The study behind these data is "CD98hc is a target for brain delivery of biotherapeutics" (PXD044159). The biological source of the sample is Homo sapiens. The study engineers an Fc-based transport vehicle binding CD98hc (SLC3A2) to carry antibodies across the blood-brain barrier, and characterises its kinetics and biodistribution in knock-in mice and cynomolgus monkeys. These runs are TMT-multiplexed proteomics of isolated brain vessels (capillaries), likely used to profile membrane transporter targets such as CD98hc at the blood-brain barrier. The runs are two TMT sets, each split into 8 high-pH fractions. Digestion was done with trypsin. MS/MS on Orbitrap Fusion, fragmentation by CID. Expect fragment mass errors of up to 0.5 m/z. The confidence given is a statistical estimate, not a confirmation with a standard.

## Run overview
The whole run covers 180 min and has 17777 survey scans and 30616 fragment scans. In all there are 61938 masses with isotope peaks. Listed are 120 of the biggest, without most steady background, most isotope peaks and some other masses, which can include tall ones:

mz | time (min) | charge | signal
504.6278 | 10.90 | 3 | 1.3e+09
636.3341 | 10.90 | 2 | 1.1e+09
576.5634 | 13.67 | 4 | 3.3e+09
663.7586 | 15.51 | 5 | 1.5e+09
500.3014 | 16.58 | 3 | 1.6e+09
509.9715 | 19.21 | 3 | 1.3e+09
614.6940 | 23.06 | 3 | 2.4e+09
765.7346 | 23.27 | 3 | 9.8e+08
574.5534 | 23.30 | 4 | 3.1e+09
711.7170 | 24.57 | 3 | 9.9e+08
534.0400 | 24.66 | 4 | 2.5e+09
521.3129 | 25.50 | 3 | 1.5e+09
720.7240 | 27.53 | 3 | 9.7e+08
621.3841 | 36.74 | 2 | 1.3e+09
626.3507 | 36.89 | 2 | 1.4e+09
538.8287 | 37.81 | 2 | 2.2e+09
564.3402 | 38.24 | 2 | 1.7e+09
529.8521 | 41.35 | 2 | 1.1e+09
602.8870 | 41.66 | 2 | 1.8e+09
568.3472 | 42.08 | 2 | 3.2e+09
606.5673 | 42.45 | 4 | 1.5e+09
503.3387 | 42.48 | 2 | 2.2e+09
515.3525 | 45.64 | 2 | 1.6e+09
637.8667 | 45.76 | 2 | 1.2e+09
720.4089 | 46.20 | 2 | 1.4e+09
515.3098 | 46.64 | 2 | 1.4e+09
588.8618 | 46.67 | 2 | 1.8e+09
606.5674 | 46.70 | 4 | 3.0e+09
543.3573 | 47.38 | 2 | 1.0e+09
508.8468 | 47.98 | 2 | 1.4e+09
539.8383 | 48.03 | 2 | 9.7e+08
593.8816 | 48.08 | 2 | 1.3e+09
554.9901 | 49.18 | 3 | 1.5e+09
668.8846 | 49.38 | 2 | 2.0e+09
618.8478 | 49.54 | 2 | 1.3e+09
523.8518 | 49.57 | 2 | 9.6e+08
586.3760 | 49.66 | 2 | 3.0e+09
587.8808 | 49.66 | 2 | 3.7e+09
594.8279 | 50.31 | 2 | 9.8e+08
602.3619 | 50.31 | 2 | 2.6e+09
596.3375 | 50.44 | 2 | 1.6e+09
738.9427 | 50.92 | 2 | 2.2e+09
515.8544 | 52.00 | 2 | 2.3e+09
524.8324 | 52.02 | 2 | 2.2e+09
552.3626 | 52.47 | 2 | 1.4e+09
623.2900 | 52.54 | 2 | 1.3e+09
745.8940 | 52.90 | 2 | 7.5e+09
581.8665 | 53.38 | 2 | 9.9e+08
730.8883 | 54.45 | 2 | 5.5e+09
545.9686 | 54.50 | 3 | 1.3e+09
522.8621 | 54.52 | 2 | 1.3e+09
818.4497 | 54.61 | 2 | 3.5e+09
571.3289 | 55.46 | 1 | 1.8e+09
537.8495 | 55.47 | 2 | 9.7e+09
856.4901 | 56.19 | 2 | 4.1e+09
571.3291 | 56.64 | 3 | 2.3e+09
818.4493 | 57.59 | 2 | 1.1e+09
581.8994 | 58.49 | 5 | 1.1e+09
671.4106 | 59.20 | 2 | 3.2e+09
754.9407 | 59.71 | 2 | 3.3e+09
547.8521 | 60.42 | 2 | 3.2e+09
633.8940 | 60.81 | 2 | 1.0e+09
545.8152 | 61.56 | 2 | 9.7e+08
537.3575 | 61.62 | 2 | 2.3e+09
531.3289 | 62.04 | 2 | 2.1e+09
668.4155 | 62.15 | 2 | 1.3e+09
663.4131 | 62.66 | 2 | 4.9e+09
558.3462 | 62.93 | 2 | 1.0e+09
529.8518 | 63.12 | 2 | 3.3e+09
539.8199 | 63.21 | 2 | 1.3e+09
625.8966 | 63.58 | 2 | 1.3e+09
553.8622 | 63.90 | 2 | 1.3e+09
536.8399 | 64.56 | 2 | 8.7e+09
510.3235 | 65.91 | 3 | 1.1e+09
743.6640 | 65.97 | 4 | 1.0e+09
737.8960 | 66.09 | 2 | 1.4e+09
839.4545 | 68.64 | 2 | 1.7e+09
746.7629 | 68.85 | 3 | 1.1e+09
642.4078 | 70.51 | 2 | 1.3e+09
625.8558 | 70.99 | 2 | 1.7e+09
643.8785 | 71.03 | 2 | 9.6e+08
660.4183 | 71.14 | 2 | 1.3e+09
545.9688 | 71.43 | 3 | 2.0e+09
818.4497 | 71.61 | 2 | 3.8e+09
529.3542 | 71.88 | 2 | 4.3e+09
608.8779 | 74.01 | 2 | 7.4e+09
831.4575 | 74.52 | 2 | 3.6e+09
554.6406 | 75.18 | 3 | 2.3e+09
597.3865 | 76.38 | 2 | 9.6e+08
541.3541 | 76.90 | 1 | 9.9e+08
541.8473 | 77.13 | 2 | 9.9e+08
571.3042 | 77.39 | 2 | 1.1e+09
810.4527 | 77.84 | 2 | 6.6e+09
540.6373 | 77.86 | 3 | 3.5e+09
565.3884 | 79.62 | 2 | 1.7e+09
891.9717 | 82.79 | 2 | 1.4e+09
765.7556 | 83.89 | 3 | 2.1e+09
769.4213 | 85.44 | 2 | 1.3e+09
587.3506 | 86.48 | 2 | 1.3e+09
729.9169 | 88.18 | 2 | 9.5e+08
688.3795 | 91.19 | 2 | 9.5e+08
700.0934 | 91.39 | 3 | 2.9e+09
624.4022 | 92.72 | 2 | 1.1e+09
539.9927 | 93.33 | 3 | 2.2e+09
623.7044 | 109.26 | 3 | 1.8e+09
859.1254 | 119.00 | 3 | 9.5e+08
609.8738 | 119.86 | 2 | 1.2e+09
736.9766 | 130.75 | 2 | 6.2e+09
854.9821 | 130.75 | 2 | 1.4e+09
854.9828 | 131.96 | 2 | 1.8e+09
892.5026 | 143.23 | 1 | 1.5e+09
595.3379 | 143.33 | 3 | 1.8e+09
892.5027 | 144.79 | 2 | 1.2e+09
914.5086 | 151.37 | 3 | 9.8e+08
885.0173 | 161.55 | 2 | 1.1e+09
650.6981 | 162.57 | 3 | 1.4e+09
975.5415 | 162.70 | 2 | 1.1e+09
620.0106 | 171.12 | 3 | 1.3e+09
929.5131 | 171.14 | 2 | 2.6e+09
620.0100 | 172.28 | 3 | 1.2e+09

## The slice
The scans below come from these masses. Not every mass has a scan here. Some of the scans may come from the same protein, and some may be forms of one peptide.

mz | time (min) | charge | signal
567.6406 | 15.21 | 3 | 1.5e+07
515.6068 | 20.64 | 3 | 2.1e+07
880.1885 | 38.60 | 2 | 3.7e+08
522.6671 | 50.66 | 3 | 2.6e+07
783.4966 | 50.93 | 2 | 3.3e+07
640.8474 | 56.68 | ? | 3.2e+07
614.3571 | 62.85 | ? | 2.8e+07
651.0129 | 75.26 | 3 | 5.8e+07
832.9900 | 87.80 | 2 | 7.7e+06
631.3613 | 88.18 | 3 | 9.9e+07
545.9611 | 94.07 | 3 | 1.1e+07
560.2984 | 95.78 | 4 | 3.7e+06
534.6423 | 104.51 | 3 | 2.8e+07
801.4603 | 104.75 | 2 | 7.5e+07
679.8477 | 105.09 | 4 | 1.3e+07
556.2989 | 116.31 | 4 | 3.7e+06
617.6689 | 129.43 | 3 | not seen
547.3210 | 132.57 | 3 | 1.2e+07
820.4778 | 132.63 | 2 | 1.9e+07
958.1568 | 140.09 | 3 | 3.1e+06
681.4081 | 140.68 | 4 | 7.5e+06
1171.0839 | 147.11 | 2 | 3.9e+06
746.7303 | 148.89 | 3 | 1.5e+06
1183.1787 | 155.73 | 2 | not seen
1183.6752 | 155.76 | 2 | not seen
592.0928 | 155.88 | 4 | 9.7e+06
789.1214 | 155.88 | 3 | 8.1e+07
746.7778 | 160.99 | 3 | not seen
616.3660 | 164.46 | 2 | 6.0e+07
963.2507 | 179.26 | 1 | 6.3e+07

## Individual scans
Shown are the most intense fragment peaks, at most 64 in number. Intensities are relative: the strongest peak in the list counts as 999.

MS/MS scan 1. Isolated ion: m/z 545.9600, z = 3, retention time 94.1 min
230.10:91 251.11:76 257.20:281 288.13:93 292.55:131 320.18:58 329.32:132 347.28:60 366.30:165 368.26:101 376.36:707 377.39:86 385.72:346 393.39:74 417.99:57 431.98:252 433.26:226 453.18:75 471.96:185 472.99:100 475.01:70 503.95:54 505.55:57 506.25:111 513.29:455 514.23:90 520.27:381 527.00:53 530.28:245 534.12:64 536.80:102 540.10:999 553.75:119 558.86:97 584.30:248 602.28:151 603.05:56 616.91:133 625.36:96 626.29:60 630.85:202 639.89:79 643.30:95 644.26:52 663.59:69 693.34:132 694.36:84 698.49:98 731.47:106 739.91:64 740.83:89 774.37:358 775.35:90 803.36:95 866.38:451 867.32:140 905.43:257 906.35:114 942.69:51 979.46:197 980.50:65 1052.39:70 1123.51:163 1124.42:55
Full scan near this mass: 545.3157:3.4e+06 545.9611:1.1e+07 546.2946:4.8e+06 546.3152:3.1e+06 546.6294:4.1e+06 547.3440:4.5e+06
Peptide candidates: {"(tmt)-NADLMMFAHK(tmt)": "90%"}
Ion assignments: {"376.36": "y1 +K(tmt)", "513.29": "y2 +H", "257.20": "y2^2", "584.30": "y3 +A", "731.47": "y4 +F", "366.30": "y4^2", "530.28": "b3 +(tmt)-NAD", "643.30": "b4 +L", "774.37": "b5 +M", "905.43": "b6 +M", "453.18": "b6^2", "1052.39": "b7 +F", "527.00": "b7^2", "1123.51": "b8 +A", "630.85": "b9^2 +H", "602.28": "y8-18^2", "625.36": "b4-18", "540.10": "parent-18^3", "377.39": "y1 M+1", "514.23": "y2 M+1", "644.26": "b4 M+1", "775.35": "b5 M+1", "906.35": "b6 M+1", "1124.42": "b8 M+1"}

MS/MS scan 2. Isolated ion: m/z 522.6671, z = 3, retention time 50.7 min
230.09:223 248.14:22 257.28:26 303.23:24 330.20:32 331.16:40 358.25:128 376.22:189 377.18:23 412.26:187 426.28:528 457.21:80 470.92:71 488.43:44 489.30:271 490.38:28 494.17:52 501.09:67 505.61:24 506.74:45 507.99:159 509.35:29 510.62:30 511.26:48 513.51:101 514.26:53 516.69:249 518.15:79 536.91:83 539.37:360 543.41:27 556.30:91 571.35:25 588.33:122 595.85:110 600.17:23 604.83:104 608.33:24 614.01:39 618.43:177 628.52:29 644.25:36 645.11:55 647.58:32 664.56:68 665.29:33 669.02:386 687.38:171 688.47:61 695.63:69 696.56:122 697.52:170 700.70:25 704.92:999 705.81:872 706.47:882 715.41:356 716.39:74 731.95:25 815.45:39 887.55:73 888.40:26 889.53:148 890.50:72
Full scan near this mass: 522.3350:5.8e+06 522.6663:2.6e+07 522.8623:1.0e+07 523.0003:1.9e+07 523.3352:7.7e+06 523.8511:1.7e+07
Peptide candidates: {"(tmt)-TYK(tmt)PEIK(tmt)": "99%"}
Ion assignments: {"376.22": "y1 +K(tmt)", "489.30": "y2 +I", "715.41": "y4 +PE", "536.91": "y5^2 +K(tmt)", "331.16": "b1 +(tmt)-T", "494.17": "b2 +Y", "426.28": "b3^2 +K(tmt)", "539.37": "b5^2 +PE", "595.85": "b6^2 +I", "303.23": "a1", "358.25": "y4^2 or y1-18", "618.43": "y3 or y6^2", "516.69": "parent-18^3", "377.18": "y1 M+1", "490.38": "y2 M+1", "716.39": "y4 M+1"}

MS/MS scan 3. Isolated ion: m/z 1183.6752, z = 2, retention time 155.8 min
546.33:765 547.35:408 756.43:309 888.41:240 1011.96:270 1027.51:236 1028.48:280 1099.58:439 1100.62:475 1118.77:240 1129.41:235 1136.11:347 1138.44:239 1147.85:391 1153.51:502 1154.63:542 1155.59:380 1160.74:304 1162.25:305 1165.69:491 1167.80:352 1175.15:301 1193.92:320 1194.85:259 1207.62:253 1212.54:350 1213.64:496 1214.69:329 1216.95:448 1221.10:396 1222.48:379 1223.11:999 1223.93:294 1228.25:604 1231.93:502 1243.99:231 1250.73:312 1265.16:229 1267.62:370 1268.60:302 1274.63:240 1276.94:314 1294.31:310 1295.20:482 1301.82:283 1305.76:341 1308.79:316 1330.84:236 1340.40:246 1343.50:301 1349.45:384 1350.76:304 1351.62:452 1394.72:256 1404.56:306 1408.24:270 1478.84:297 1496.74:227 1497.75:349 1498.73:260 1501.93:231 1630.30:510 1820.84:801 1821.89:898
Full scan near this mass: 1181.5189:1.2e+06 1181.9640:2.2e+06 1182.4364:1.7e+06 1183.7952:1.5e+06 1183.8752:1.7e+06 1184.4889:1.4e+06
Peptide candidates: {"(tmt)-DVLAQITELHQ(deam)NLDGLK(tmt)": "90%"}
Ion assignments: {"546.33": "y3 +GLK(tmt)", "888.41": "y6 +NLD", "1154.63": "y8 +HQ(deam)", "1267.62": "y9 +L", "1497.75": "y11 +TE", "1011.96": "y16^2", "756.43": "b5", "1099.58": "b8 +ITE", "1212.54": "b9 +L", "1478.84": "b11 +HQ(deam)", "1820.84": "b14 +NLD", "1155.59": "y8 M+1", "1268.60": "y9 M+1", "1498.73": "y11 M+1", "1821.89": "b14 M+1"}

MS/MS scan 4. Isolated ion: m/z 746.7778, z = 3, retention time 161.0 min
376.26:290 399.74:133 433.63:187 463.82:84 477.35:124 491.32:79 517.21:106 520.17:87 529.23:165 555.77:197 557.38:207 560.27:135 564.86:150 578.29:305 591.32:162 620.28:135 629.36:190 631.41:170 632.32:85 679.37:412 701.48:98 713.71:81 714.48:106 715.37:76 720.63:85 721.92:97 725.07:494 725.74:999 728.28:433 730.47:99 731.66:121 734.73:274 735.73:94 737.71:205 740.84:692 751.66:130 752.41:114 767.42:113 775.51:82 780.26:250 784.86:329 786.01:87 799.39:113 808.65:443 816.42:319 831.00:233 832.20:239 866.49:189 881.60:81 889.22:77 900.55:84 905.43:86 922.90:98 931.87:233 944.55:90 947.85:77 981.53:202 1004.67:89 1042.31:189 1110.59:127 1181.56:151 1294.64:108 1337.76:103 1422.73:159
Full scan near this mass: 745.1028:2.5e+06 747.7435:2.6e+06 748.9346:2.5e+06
Peptide candidates: {"(tmt)-TILPLVDEALQHTTTK(tmt)": "99%"}
Ion assignments: {"376.26": "y1 +K(tmt)", "477.35": "y2 +T", "578.29": "y3 +T", "679.37": "y4 +T", "816.42": "y5 +H", "944.55": "y6 +Q", "564.86": "y8^2 +AL", "629.36": "y9^2 +E", "557.38": "b3 +(tmt)-TIL", "767.42": "b5 +PL", "866.49": "b6 +V", "981.53": "b7 +D", "1110.59": "b8 +E", "1181.56": "b9 +A", "591.32": "b9^2", "1294.64": "b10 +L", "1422.73": "b11 +Q", "780.26": "b12^2 +H", "831.00": "b13^2 +T", "881.60": "b14^2 +T", "931.87": "b15^2 +T", "560.27": "y3-18", "799.39": "y5-17", "889.22": "y14-18^2", "555.77": "b8^2 or y8-18^2", "740.84": "parent-18^3"}

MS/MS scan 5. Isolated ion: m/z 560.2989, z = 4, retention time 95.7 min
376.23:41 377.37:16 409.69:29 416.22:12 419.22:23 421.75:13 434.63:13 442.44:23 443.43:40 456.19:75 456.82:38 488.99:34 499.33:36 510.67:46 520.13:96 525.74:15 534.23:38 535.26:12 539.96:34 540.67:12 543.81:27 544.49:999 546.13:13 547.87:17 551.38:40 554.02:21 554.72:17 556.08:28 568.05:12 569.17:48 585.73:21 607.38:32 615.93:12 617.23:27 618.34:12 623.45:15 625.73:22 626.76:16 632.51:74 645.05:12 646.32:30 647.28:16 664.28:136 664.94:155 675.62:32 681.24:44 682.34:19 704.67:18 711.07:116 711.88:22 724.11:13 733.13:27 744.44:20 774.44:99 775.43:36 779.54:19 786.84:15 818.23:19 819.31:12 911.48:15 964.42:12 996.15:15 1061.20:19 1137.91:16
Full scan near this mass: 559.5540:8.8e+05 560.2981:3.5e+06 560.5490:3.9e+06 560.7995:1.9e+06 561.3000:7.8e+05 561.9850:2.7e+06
Peptide candidates: {"(tmt)-GIVFQHPEIVAHM(ox)DLMR": "95%"}
Ion assignments: {"419.22": "y3 +LMR", "534.23": "y4 +D", "681.24": "y5 +M(ox)", "409.69": "y6^2 +H", "551.38": "y9^2 +IVA", "499.33": "b3 +(tmt)-GIV", "646.32": "b4 +F", "774.44": "b5 +Q", "456.19": "b6^2 +H", "625.73": "b9^2 +PEI", "711.07": "b11^2 +VA", "520.13": "b12^3 +H", "664.28": "y11^2 or y5-17", "535.26": "y4 M+1", "647.28": "b4 M+1", "682.34": "y5 M+1", "775.43": "b5 M+1"}

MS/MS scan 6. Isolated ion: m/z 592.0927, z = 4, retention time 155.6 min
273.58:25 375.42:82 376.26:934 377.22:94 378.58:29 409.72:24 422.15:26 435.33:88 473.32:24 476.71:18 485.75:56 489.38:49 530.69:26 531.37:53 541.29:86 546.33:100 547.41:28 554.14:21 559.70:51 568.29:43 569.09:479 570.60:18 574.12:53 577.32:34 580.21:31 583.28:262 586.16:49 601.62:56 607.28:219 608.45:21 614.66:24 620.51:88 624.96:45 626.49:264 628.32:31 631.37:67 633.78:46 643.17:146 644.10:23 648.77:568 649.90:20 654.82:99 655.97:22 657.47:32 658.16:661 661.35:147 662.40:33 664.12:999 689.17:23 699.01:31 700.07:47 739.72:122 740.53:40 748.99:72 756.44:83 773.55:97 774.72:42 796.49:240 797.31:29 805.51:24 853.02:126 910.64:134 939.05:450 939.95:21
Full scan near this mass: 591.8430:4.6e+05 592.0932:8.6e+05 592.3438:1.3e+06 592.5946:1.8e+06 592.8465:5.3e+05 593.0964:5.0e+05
Peptide candidates: {"(tmt)-DVLAQITELHQNLDGLK(tmt)": "99%"}
Ion assignments: {"376.26": "y1 +K(tmt)", "489.38": "y2 +L", "546.33": "y3 +G", "661.35": "y4 +D", "577.32": "y8^2", "748.99": "y11^2 +TEL", "805.51": "y12^2 +I", "628.32": "b4", "756.44": "b5 +Q", "435.33": "b6^2 +I", "607.28": "b9^2 +TEL", "739.72": "b11^2 +HQ", "853.02": "b13^2 +NL", "910.64": "b14^2 +D", "939.05": "b15^2 +G", "541.29": "b8-18^2", "796.49": "b12^2 or y12-18^2", "377.22": "y1 M+1", "547.41": "y3 M+1", "662.40": "y4 M+1"}

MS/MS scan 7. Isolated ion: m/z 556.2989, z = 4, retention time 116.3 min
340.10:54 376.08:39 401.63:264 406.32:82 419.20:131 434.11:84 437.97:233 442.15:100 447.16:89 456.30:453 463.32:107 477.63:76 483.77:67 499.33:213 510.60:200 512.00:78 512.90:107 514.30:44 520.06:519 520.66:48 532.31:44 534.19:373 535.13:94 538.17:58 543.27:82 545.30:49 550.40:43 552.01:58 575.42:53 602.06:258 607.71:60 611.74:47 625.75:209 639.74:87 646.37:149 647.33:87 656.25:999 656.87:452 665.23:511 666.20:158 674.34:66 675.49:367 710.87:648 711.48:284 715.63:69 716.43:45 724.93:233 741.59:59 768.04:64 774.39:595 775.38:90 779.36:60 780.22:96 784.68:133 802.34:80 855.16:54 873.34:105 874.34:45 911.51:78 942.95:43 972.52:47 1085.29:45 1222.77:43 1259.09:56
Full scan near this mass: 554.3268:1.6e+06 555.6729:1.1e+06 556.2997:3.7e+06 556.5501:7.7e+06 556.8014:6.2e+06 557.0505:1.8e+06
Compared with scan 5, the neutral mass is about 16.00 Da lighter. Shared peaks include that scan's b4, b5, b6^2, b9^2, b11^2, b12^3, y3 and y4. Shifted by that mass, divided by the ion's charge: scan 5's y5 to 665.23, y6^2 to 401.63, y9^2 to 543.27.
Peptide candidates: {"(tmt)-GIVFQHPEIVAHMDLMR": "99%"}
Ion assignments: {"419.20": "y3 +LMR", "534.19": "y4 +D", "665.23": "y5 +M", "802.34": "y6 +H", "401.63": "y6^2", "873.34": "y7 +A", "972.52": "y8 +V", "543.27": "y9^2 +I", "607.71": "y10^2 +E", "656.25": "y11^2 +P", "437.97": "y11^3", "724.93": "y12^2 +H", "499.33": "b3 +(tmt)-GIV", "646.37": "b4 +F", "774.39": "b5 +Q", "911.51": "b6 +H", "456.30": "b6^2", "625.75": "b9^2 +PEI", "675.49": "b10^2 +V", "710.87": "b11^2 +A", "779.36": "b12^2 +H", "520.06": "b12^3", "602.06": "b14^3 +MD", "639.74": "b15^3 +L", "535.13": "y4 M+1", "666.20": "y5 M+1", "775.38": "b5 M+1", "874.34": "y7 M+1"}

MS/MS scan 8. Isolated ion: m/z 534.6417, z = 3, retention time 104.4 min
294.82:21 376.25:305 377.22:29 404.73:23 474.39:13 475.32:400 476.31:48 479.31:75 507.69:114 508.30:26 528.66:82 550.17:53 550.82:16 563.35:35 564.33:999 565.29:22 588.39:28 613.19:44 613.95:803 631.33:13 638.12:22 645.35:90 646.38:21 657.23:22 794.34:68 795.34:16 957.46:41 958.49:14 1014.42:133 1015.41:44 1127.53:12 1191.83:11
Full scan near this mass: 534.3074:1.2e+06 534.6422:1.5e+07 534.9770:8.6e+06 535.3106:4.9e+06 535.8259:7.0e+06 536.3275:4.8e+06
Peptide candidates: {"(tmt)-C(cam)ALGYYGIVK(tmt)": "99%"}
Ion assignments: {"376.25": "y1 +K(tmt)", "475.32": "y2 +V", "588.39": "y3 +I", "294.82": "y3^2", "645.35": "y4 +G", "404.73": "y5^2 +Y", "631.33": "b4", "794.34": "b5 +Y", "957.46": "b6 +Y", "479.31": "b6^2", "1014.42": "b7 +G", "507.69": "b7^2", "1127.53": "b8 +I", "564.33": "b8^2", "613.95": "b9^2 +V", "528.66": "parent-18^3", "377.22": "y1 M+1", "476.31": "y2 M+1", "646.38": "y4 M+1", "795.34": "b5 M+1", "958.49": "b6 M+1", "1015.41": "b7 M+1"}

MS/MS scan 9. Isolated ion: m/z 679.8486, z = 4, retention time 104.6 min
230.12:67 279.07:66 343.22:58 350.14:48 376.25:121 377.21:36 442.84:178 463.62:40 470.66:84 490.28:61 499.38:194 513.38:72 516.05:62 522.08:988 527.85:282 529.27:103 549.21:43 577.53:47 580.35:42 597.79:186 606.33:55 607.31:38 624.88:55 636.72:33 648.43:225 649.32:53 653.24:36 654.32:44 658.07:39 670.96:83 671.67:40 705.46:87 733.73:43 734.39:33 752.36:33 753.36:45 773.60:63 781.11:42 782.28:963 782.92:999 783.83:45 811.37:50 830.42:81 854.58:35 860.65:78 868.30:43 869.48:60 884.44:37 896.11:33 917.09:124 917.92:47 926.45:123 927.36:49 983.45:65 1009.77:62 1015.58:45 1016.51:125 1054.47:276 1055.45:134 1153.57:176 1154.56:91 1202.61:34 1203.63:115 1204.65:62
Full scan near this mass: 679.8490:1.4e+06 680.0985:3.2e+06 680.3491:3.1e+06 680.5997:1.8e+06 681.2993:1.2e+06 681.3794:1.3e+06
Peptide candidates: {"(tmt)-FTAVYDAGVPGHLC(cam)DGQWHK(tmt)": "99%"}
Ion assignments: {"376.25": "y1 +K(tmt)", "513.38": "y2 +H", "350.14": "y3^2 +W", "884.44": "y5 +GQ", "442.84": "y5^2", "580.35": "y7^2 +C(cam)D", "705.46": "y9^2 +HL", "782.28": "y11^2 +PG", "522.08": "y11^3", "860.65": "y13^2 +GV", "896.11": "y14^2 +A", "597.79": "y14^3", "549.21": "b3 +(tmt)-FTA", "648.43": "b4 +V", "811.37": "b5 +Y", "926.45": "b6 +D", "499.38": "b7^2 +A", "1054.47": "b8 +G", "527.85": "b8^2", "1153.57": "b9 +V", "654.32": "b11^2 +PG", "917.09": "b15^2", "649.32": "b4 M+1", "927.36": "b6 M+1", "1055.45": "b8 M+1", "1154.56": "b9 M+1"}

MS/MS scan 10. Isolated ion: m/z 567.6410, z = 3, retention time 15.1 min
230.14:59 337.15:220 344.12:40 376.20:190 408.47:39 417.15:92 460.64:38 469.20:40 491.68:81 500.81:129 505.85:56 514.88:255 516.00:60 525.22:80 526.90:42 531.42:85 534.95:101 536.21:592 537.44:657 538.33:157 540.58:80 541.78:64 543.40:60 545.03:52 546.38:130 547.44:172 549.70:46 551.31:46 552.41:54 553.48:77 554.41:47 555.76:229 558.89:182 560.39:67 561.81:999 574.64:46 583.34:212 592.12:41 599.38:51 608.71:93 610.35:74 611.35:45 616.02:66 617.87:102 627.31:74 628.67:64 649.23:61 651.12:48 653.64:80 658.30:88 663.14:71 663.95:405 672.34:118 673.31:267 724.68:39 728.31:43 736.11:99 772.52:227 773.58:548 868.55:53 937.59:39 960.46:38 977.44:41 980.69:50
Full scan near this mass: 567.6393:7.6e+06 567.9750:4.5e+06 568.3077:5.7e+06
Peptide candidates: {"(tmt)-RGLAPGSC(cam)HC(cam)K(tmt)": "99%"}
Ion assignments: {"376.20": "y1 +K(tmt)", "536.21": "y2 +C(cam)", "673.31": "y3 +H", "337.15": "y3^2", "417.15": "y4^2 +C(cam)", "460.64": "y5^2 +S", "977.44": "y6 +G", "537.44": "y7^2 +P", "658.30": "y10^2 +GLA", "627.31": "b4", "868.55": "b7 +PGS", "514.88": "b8^2 +C(cam)", "583.34": "b9^2 +H", "610.35": "b4-17", "561.81": "parent-18^3"}

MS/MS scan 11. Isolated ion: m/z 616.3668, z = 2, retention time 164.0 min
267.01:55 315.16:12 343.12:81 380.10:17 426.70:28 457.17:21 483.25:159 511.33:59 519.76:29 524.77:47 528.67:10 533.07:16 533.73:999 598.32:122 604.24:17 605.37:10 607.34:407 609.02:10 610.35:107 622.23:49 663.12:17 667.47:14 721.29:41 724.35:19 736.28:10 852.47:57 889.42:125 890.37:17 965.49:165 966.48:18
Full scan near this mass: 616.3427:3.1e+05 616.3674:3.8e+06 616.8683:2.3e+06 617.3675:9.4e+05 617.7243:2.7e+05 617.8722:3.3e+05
Peptide candidates: {"(tmt)-LPAVGGQLTF": "99%"}
Ion assignments: {"267.01": "y2 +TF", "380.10": "y3 +L", "622.23": "y6 +GGQ", "721.29": "y7 +V", "889.42": "y9 +PA", "343.12": "b1 +(tmt)-L", "511.33": "b3 +PA", "610.35": "b4 +V", "724.35": "b6 +GG", "852.47": "b7 +Q", "965.49": "b8 +L", "604.24": "y6-18", "315.16": "a1", "483.25": "a3", "607.34": "parent-18^2", "890.37": "y9 M+1", "966.48": "b8 M+1"}

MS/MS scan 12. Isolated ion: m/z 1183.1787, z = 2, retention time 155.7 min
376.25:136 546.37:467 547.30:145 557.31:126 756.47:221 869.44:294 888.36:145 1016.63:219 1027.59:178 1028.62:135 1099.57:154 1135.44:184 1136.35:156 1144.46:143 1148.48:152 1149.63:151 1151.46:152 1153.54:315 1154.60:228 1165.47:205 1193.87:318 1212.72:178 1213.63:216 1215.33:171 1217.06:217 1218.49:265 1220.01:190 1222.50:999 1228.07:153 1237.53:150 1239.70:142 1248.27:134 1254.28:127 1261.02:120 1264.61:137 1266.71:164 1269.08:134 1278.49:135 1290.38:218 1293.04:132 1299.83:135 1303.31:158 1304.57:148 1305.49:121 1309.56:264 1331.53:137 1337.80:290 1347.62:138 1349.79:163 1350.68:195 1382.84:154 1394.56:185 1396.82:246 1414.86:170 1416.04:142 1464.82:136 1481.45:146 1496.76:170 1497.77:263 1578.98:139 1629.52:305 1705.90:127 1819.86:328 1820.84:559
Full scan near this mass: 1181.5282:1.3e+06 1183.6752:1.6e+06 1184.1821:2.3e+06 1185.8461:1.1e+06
The same neutral mass as scan 6, in a different charge state and at about the same time. Recurring here: that scan's b5, y1 and y3.
Peptide candidates: {"(tmt)-DVLAQITELHQNLDGLK(tmt)": "99%"}
Ion assignments: {"376.25": "y1 +K(tmt)", "546.37": "y3 +GL", "888.36": "y6 +NLD", "1016.63": "y7 +Q", "1153.54": "y8 +H", "1266.71": "y9 +L", "1496.76": "y11 +TE", "557.31": "b3 +(tmt)-DVL", "756.47": "b5 +AQ", "869.44": "b6 +I", "1099.57": "b8 +TE", "1212.72": "b9 +L", "1349.79": "b10 +H", "1819.86": "b14", "547.30": "y3 M+1", "1154.60": "y8 M+1"}

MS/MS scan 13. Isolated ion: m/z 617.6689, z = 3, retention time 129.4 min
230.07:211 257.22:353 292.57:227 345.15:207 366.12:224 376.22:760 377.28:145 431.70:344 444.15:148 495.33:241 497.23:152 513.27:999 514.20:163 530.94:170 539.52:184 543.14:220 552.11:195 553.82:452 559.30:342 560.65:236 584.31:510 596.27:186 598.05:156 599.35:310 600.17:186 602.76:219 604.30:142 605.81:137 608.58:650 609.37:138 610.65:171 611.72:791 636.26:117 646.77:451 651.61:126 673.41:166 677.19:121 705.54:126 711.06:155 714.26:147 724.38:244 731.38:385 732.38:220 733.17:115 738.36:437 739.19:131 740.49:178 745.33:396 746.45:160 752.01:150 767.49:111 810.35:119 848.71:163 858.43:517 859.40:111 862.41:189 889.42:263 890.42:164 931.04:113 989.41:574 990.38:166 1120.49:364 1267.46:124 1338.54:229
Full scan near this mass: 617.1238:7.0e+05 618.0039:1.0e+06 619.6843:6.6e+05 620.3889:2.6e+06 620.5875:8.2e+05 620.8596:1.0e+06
Compared with scan 1, this peptide measures about 215.13 Da heavier. The peaks in common include scan 1's y1, y2, y2^2, y3 and y4. Moved by the same mass, divided by the ion's charge: that scan's b3 to 745.33 (b5 here), b4 to 858.43 (b6 here), b5 to 989.41 (b7 here), b6 to 1120.49 (b8 here), b6^2 to 560.65 (b8^2 here).
Peptide candidates: {"(tmt)-TLN(deam)ADLMMFAHK(tmt)": "98%"}
Ion assignments: {"376.22": "y1 +K(tmt)", "513.27": "y2 +H", "257.22": "y2^2", "584.31": "y3 +A", "731.38": "y4 +F", "862.41": "y5 +M", "497.23": "y6^2 +M", "553.82": "y7^2 +L", "646.77": "y9^2 +AD", "444.15": "b2 +(tmt)-TL", "559.30": "b3 +N(deam)", "745.33": "b5 +AD", "858.43": "b6 +L", "989.41": "b7 +M", "1120.49": "b8 +M", "560.65": "b8^2", "1267.46": "b9 +F", "1338.54": "b10 +A", "738.36": "b11^2 +H", "752.01": "y11-18^2", "431.70": "y9^3 or y5^2", "495.33": "b7^2 or y2-18", "377.28": "y1 M+1", "514.20": "y2 M+1", "732.38": "y4 M+1", "746.45": "b5 M+1", "859.40": "b6 M+1", "990.38": "b7 M+1"}

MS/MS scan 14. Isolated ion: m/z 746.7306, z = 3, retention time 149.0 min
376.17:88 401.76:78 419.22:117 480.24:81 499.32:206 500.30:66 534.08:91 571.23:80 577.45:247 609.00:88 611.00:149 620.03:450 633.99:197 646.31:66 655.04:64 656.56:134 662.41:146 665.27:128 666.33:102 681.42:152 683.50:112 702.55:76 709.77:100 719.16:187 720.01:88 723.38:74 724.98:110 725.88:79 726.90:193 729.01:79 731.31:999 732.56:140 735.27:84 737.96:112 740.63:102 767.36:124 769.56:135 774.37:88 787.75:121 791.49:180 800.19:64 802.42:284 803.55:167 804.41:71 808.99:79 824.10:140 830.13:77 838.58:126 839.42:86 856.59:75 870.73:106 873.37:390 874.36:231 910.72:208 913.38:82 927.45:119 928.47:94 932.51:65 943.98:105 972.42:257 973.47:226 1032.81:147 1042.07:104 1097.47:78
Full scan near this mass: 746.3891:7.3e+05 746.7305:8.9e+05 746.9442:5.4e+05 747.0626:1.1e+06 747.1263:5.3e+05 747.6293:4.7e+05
Same neutral mass as scan 5, in a different charge state, but 53 min later. A modification may sit on another residue here, which would move the fragments between the two sites. Recurring here: scan 5's b3, b4, b5 and y3.
Peptide candidates: {"(tmt)-GIVFQH(ox)PEIVAHMDLMR": "75%", "(tmt)-GIVFQHP(ox)EIVAHMDLMR": "10%"}
The doubt is over which residue is modified.
Ion assignments (top candidate): {"419.22": "y3 +LMR", "665.27": "y5 +MD", "802.42": "y6 +H", "401.76": "y6^2", "873.37": "y7 +A", "972.42": "y8 +V", "656.56": "y11^2 +PEI", "870.73": "y14^2 +FQH(ox)", "499.32": "b3 +(tmt)-GIV", "646.31": "b4 +F", "774.37": "b5 +Q", "927.45": "b6 +H(ox)", "577.45": "b8^2 +PE", "633.99": "b9^2 +I", "683.50": "b10^2 +V", "719.16": "b11^2 +A", "910.72": "b14^2 +HMD", "1032.81": "b16^2 +LM", "500.30": "b3 M+1", "803.55": "y6 M+1", "874.36": "y7 M+1"}

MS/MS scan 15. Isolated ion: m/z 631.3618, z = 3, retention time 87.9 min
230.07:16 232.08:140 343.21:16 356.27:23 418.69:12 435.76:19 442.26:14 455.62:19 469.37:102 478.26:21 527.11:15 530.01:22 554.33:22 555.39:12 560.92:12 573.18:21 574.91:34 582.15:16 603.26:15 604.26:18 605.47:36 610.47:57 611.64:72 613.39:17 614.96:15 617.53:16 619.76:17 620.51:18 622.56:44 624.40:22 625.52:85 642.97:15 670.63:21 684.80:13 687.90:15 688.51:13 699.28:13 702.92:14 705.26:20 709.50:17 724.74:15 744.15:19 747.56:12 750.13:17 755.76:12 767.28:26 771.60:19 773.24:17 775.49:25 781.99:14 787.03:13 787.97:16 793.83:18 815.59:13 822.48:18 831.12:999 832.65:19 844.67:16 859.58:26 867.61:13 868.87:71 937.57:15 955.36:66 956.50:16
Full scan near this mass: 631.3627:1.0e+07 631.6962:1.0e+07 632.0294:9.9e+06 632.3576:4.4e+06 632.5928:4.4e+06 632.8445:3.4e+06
Peptide candidates: {"(tmt)-IVIRPEPNLFHDGR": "99%"}
Ion assignments: {"232.08": "y2 +GR", "955.36": "y8", "478.26": "y8^2", "775.49": "y13^2", "574.91": "b8^2", "831.12": "b12^2", "859.58": "b13^2 +G", "622.56": "b9-18^2", "469.37": "b6^2 or y8-18^2", "625.52": "parent-18^3", "956.50": "y8 M+1"}

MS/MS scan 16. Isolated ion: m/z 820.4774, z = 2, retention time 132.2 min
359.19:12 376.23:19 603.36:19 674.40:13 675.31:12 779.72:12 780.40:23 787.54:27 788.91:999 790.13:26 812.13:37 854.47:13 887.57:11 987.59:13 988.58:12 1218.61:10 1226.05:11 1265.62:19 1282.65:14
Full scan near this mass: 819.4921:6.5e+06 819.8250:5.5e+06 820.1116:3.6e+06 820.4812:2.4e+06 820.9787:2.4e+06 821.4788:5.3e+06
Peptide candidates: {"(tmt)-EFM(ox)TVLANLK(tmt)": "90%"}
Ion assignments: {"376.23": "y1 +K(tmt)", "603.36": "y3 +NL", "674.40": "y4 +A", "787.54": "y5 +L"}

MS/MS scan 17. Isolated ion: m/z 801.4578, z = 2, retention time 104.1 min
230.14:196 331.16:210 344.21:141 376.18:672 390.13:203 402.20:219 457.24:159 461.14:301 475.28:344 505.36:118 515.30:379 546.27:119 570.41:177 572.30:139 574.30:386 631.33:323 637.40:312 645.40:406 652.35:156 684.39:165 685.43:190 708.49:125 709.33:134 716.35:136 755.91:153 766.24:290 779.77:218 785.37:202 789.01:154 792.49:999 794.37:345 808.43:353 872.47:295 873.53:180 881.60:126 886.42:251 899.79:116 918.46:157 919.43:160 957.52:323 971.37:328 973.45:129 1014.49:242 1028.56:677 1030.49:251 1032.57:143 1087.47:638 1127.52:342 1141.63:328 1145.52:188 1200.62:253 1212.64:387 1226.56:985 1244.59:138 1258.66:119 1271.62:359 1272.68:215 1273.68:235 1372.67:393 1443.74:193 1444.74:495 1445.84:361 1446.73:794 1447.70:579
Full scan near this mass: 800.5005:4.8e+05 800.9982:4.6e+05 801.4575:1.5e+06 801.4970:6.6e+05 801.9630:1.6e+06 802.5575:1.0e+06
The same neutral mass as scan 8, at another charge and at about the same time. Shared peaks include that scan's b4, b5, b6, b7, b8, y1, y2 and y4.
Peptide candidates: {"(tmt)-C(cam)ALGYYGIVK(tmt)": "99%"}
Ion assignments: {"376.18": "y1 +K(tmt)", "475.28": "y2 +V", "645.40": "y4 +GI", "808.43": "y5 +Y", "971.37": "y6 +Y", "1028.56": "y7 +G", "515.30": "y7^2", "1141.63": "y8 +L", "1212.64": "y9 +A", "390.13": "b1 +(tmt)-C(cam)", "461.14": "b2 +A", "574.30": "b3 +L", "631.33": "b4 +G", "794.37": "b5 +Y", "957.52": "b6 +Y", "1014.49": "b7 +G", "1127.52": "b8 +I", "1226.56": "b9 +V", "457.24": "y2-18", "570.41": "y3-18", "546.27": "a3", "792.49": "parent-18^2"}

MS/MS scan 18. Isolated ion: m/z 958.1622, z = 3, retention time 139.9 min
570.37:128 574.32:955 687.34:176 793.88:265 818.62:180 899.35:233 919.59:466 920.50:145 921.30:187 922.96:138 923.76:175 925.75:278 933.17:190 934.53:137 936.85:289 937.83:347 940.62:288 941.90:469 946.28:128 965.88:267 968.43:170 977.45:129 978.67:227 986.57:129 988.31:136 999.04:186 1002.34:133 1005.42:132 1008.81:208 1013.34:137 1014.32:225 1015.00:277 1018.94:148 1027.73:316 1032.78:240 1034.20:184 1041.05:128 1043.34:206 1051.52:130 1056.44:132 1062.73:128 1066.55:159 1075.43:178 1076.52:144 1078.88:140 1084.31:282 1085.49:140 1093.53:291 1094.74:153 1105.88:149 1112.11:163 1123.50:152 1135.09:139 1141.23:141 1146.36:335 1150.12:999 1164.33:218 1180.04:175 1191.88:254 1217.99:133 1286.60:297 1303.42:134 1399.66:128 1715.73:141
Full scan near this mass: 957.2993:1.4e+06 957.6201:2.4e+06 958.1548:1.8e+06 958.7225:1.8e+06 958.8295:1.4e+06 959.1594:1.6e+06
Peptide candidates: {"(tmt)-NGLPYFSYDLGSGDTHTMIPTK(tmt)": "99%"}
Ion assignments: {"574.32": "y3 +PTK(tmt)", "687.34": "y4 +I", "818.62": "y5 +M", "919.59": "y6 +T", "1056.44": "y7 +H", "793.88": "y13^2", "933.17": "y15^2 +YD", "1180.04": "y19^2", "1286.60": "b9", "1399.66": "b10 +L", "1715.73": "b14", "977.45": "b16^2 +TH", "1027.73": "b17^2 +T", "1093.53": "b18^2 +M", "1150.12": "b19^2 +I", "1141.23": "b19-18^2", "920.50": "y6 M+1"}

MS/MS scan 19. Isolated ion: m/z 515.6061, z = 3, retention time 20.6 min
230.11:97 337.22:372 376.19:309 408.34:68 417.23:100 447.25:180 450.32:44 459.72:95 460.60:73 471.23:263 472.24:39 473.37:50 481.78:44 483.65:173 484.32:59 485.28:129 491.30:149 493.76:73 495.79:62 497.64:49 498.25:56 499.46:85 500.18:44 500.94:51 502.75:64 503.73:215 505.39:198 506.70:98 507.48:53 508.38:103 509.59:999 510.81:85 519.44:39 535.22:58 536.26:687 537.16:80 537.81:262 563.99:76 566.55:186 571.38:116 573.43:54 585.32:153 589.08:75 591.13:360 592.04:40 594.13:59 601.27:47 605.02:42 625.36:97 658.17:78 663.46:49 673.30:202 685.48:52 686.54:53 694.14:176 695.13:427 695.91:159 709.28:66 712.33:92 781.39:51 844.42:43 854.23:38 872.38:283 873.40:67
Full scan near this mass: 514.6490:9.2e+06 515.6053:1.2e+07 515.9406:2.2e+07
Against scan 10, the neutral mass is about 156.10 Da lighter. Recurring here: that scan's y1, y2, y3, y3^2, y4^2 and y7^2. Shifted by that mass, divided by the ion's charge: that scan's b4 to 471.23 (b3 here), b7 to 712.33 (b6 here), b9^2 to 505.39 (b8^2 here).
Peptide candidates: {"(tmt)-GLAPGSC(cam)HC(cam)K(tmt)": "99%"}
Ion assignments: {"376.19": "y1 +K(tmt)", "536.26": "y2 +C(cam)", "673.30": "y3 +H", "337.22": "y3^2", "417.23": "y4^2 +C(cam)", "537.81": "y7^2 +PGS", "471.23": "b3 +(tmt)-GLA", "625.36": "b5 +PG", "712.33": "b6 +S", "872.38": "b7 +C(cam)", "505.39": "b8^2 +H", "585.32": "b9^2 +C(cam)", "509.59": "parent-18^3", "472.24": "b3 M+1", "537.16": "y2 M+1", "873.40": "b7 M+1"}

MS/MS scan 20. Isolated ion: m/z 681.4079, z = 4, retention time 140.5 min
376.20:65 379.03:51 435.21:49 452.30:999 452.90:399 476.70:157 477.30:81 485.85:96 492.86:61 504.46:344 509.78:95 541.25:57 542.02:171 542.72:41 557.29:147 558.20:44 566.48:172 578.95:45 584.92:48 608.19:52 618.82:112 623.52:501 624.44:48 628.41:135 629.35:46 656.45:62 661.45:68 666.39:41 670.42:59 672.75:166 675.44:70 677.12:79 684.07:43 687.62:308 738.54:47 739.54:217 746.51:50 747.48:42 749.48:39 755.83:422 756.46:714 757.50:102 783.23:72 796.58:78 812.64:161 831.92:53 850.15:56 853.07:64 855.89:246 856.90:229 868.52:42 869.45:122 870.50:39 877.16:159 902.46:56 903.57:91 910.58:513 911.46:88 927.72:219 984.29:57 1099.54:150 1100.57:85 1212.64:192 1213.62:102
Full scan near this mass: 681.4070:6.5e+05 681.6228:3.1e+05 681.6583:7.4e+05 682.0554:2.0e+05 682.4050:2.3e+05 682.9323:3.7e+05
Relative to scan 12, this peptide measures about 357.26 Da heavier. Shared peaks include scan 12's b3, b6, b8, b9 and y1. Shifted by that mass: scan 12's y3 to 903.57 (y4 here).
Peptide candidates: {"(tmt)-DVLAQITELHQNLDGLK(tmt)K(tmt)": "99%"}
Ion assignments: {"376.20": "y1 +K(tmt)", "903.57": "y4 +GLK(tmt)", "452.30": "y4^2", "509.78": "y5^2 +D", "566.48": "y6^2 +L", "623.52": "y7^2 +N", "687.62": "y8^2 +Q", "755.83": "y9^2 +H", "504.46": "y9^3", "812.64": "y10^2 +L", "542.02": "y10^3", "877.16": "y11^2 +E", "927.72": "y12^2 +T", "618.82": "y12^3", "557.29": "b3 +(tmt)-DVL", "628.41": "b4 +A", "869.45": "b6 +QI", "485.85": "b7^2 +T", "1099.54": "b8 +E", "1212.64": "b9 +L", "675.44": "b10^2 +H", "739.54": "b11^2 +Q", "796.58": "b12^2 +N", "853.07": "b13^2 +L", "910.58": "b14^2 +D", "558.20": "b3 M+1", "629.35": "b4 M+1", "870.50": "b6 M+1", "1100.57": "b8 M+1", "1213.62": "b9 M+1"}

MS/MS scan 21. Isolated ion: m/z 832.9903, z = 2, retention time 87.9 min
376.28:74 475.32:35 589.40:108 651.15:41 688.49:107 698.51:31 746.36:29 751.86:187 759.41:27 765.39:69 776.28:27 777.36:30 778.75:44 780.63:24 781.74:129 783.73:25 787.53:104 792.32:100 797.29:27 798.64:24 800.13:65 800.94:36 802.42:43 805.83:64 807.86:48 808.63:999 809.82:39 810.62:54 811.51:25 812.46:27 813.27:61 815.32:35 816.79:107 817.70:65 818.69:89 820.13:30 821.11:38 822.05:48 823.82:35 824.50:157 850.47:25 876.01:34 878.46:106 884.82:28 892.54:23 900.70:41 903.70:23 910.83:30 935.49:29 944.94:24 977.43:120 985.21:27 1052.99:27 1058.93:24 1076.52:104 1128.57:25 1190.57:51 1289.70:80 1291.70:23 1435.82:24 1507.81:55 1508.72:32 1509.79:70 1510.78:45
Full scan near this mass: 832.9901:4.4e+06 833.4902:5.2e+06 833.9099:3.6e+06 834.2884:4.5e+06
Peptide candidates: {"(tmt)-GSYNNIVVNVK(tmt)": "99%"}
Ion assignments: {"376.28": "y1 +K(tmt)", "475.32": "y2 +V", "589.40": "y3 +N", "688.49": "y4 +V", "787.53": "y5 +V", "900.70": "y6 +I", "1291.70": "y9 +YNN", "765.39": "b5", "878.46": "b6 +I", "977.43": "b7 +V", "1076.52": "b8 +V", "1190.57": "b9 +N", "1289.70": "b10 +V", "850.47": "a6"}

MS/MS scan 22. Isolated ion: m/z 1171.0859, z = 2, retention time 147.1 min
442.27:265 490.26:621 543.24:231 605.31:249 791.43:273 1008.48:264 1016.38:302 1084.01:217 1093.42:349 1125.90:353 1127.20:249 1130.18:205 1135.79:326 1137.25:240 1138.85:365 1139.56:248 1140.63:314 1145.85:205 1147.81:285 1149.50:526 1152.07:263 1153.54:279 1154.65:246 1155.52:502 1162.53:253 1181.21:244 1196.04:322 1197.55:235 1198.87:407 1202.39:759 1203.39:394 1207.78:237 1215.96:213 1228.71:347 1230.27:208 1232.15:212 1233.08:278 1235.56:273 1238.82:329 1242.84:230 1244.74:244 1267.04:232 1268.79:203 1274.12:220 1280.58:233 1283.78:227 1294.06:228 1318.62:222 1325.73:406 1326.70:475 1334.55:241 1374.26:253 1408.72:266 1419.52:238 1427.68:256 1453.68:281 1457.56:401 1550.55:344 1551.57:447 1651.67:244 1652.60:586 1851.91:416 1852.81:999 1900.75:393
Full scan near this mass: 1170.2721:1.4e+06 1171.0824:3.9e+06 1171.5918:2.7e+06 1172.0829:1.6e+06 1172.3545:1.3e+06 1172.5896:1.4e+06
Peptide candidates: {"(tmt)-VITFTGC(cam)MGETYFDNK(tmt)": "99%"}
Ion assignments: {"490.26": "y2 +NK(tmt)", "605.31": "y3 +D", "1016.38": "y6 +TYF", "1202.39": "y8 +GE", "1550.55": "y11 +GC(cam)M", "1651.67": "y12 +T", "442.27": "b2 +(tmt)-VI", "543.24": "b3 +T", "791.43": "b5 +FT", "1008.48": "b7 +GC(cam)", "1139.56": "b8 +M", "1325.73": "b10 +GE", "1851.91": "b14", "1408.72": "b11-18", "1203.39": "y8 M+1"}

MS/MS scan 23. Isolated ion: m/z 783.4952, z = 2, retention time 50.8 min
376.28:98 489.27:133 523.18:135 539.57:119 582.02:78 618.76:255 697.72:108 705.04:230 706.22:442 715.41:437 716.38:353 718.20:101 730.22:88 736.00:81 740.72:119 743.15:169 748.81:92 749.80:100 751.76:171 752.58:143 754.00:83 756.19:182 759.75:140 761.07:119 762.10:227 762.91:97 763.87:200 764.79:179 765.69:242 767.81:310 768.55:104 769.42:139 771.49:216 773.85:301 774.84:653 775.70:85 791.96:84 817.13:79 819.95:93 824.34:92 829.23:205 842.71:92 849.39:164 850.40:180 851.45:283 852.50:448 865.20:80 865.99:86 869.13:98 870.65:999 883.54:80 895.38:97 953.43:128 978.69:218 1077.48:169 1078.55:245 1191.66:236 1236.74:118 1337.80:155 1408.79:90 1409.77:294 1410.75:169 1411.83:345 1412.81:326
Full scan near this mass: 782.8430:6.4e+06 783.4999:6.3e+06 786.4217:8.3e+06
Same neutral mass as scan 2, in a different charge state and at about the same time. Recurring here: that scan's y1, y2 and y4.
Peptide candidates: {"(tmt)-TYK(tmt)PEIK(tmt)": "90%"}
Ion assignments: {"376.28": "y1 +K(tmt)", "489.27": "y2 +I", "715.41": "y4 +PE", "851.45": "b3 +(tmt)-TYK(tmt)", "1077.48": "b5 +PE", "774.84": "parent-18^2"}

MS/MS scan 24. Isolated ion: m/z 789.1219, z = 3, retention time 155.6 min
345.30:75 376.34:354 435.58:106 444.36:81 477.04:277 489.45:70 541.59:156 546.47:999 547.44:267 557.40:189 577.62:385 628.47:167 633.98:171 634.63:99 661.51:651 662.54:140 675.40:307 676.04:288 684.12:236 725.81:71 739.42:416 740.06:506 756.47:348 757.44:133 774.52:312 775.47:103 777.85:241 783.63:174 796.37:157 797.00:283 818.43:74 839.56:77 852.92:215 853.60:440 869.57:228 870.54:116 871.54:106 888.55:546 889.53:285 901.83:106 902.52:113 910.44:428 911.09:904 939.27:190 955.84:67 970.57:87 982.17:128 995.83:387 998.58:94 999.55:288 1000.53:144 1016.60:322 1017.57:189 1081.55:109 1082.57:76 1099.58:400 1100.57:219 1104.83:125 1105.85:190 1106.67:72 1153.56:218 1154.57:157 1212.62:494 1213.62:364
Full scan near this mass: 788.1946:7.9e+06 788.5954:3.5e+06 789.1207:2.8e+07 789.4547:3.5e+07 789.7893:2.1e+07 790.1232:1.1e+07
The same neutral mass as scan 12, at another charge and at about the same time. Shared peaks include that scan's b5, b8, b9, y1, y3, y6, y7 and y8.
Peptide candidates: {"(tmt)-DVLAQITELHQNLDGLK(tmt)": "99%"}
Ion assignments: {"376.34": "y1 +K(tmt)", "489.45": "y2 +L", "546.47": "y3 +G", "661.51": "y4 +D", "774.52": "y5 +L", "888.55": "y6 +N", "1016.60": "y7 +Q", "1153.56": "y8 +H", "577.62": "y8^2", "633.98": "y9^2 +L", "345.30": "b1 +(tmt)-D", "444.36": "b2 +V", "557.40": "b3 +L", "628.47": "b4 +A", "756.47": "b5 +Q", "970.57": "b7 +IT", "1099.58": "b8 +E", "1212.62": "b9 +L", "675.40": "b10^2 +H", "739.42": "b11^2 +Q", "852.92": "b13^2 +NL", "910.44": "b14^2 +D", "939.27": "b15^2 +G", "995.83": "b16^2 +L", "998.58": "y7-18", "999.55": "y7-17", "869.57": "b6 or y13^2", "547.44": "y3 M+1", "662.54": "y4 M+1", "775.47": "y5 M+1", "889.53": "y6 M+1", "1000.53": "y7-17 M+1", "1017.57": "y7 M+1", "1100.57": "b8 M+1", "1154.57": "y8 M+1", "1213.62": "b9 M+1"}

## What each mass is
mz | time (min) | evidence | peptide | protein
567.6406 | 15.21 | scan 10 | (tmt)-RGLAPGSC(cam)HC(cam)K(tmt) | LAMA2
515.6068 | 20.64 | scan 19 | (tmt)-GLAPGSC(cam)HC(cam)K(tmt) | LAMA2
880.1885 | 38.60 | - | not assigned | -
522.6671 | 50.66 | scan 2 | (tmt)-TYK(tmt)PEIK(tmt) | LAMA2
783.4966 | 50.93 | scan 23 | (tmt)-TYK(tmt)PEIK(tmt) | LAMA2
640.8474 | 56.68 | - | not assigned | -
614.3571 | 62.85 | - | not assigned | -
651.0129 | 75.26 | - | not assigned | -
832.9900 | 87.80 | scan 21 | (tmt)-GSYNNIVVNVK(tmt) | LAMA2
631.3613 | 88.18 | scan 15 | (tmt)-IVIRPEPNLFHDGR | LAMA2
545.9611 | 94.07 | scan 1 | (tmt)-NADLMMFAHK(tmt) | LAMA2
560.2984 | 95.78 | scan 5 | (tmt)-GIVFQHPEIVAHM(ox)DLMR | LAMA2
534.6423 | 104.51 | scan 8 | (tmt)-C(cam)ALGYYGIVK(tmt) | LAMA2
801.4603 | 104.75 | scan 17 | (tmt)-C(cam)ALGYYGIVK(tmt) | LAMA2
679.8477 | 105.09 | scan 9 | (tmt)-FTAVYDAGVPGHLC(cam)DGQWHK(tmt) | LAMA2
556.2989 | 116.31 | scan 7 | (tmt)-GIVFQHPEIVAHMDLMR | LAMA2
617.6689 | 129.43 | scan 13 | (tmt)-TLN(deam)ADLMMFAHK(tmt) | LAMA2
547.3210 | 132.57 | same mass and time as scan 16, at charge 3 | (tmt)-EFM(ox)TVLANLK(tmt) | LAMA2
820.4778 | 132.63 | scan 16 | (tmt)-EFM(ox)TVLANLK(tmt) | LAMA2
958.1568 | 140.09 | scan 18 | (tmt)-NGLPYFSYDLGSGDTHTMIPTK(tmt) | LAMA2
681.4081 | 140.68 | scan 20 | (tmt)-DVLAQITELHQNLDGLK(tmt)K(tmt) | LAMA2
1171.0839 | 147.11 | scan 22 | (tmt)-VITFTGC(cam)MGETYFDNK(tmt) | LAMA2
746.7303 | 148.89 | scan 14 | (tmt)-GIVFQH(ox)PEIVAHMDLMR (site uncertain) | LAMA2
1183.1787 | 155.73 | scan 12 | (tmt)-DVLAQITELHQNLDGLK(tmt) | LAMA2
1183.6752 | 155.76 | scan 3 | (tmt)-DVLAQITELHQ(deam)NLDGLK(tmt) | LAMA2
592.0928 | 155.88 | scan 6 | (tmt)-DVLAQITELHQNLDGLK(tmt) | LAMA2
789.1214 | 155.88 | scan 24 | (tmt)-DVLAQITELHQNLDGLK(tmt) | LAMA2
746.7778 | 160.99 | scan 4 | (tmt)-TILPLVDEALQHTTTK(tmt) | LAMA2
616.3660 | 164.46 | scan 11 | (tmt)-LPAVGGQLTF | LAMA2
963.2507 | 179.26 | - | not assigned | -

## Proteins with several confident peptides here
- Scans 1, 2, 3, 4, 5, 6, 7, 8, 9, 10, 11, 12, 13, 14, 15, 16, 17, 18, 19, 20, 21, 22, 23 and 24: 17 peptides of Laminin subunit alpha-2 (LAMA2, P24043). These scans cover residues 250-261, 435-445, 595-604, 673-682, 1193-1225, 1451-1460, 2050-2067, 2157-2163, 2165-2175, 2296-2311, 2609-2622, 2820-2841 and 3008-3027 of its 3122 residues.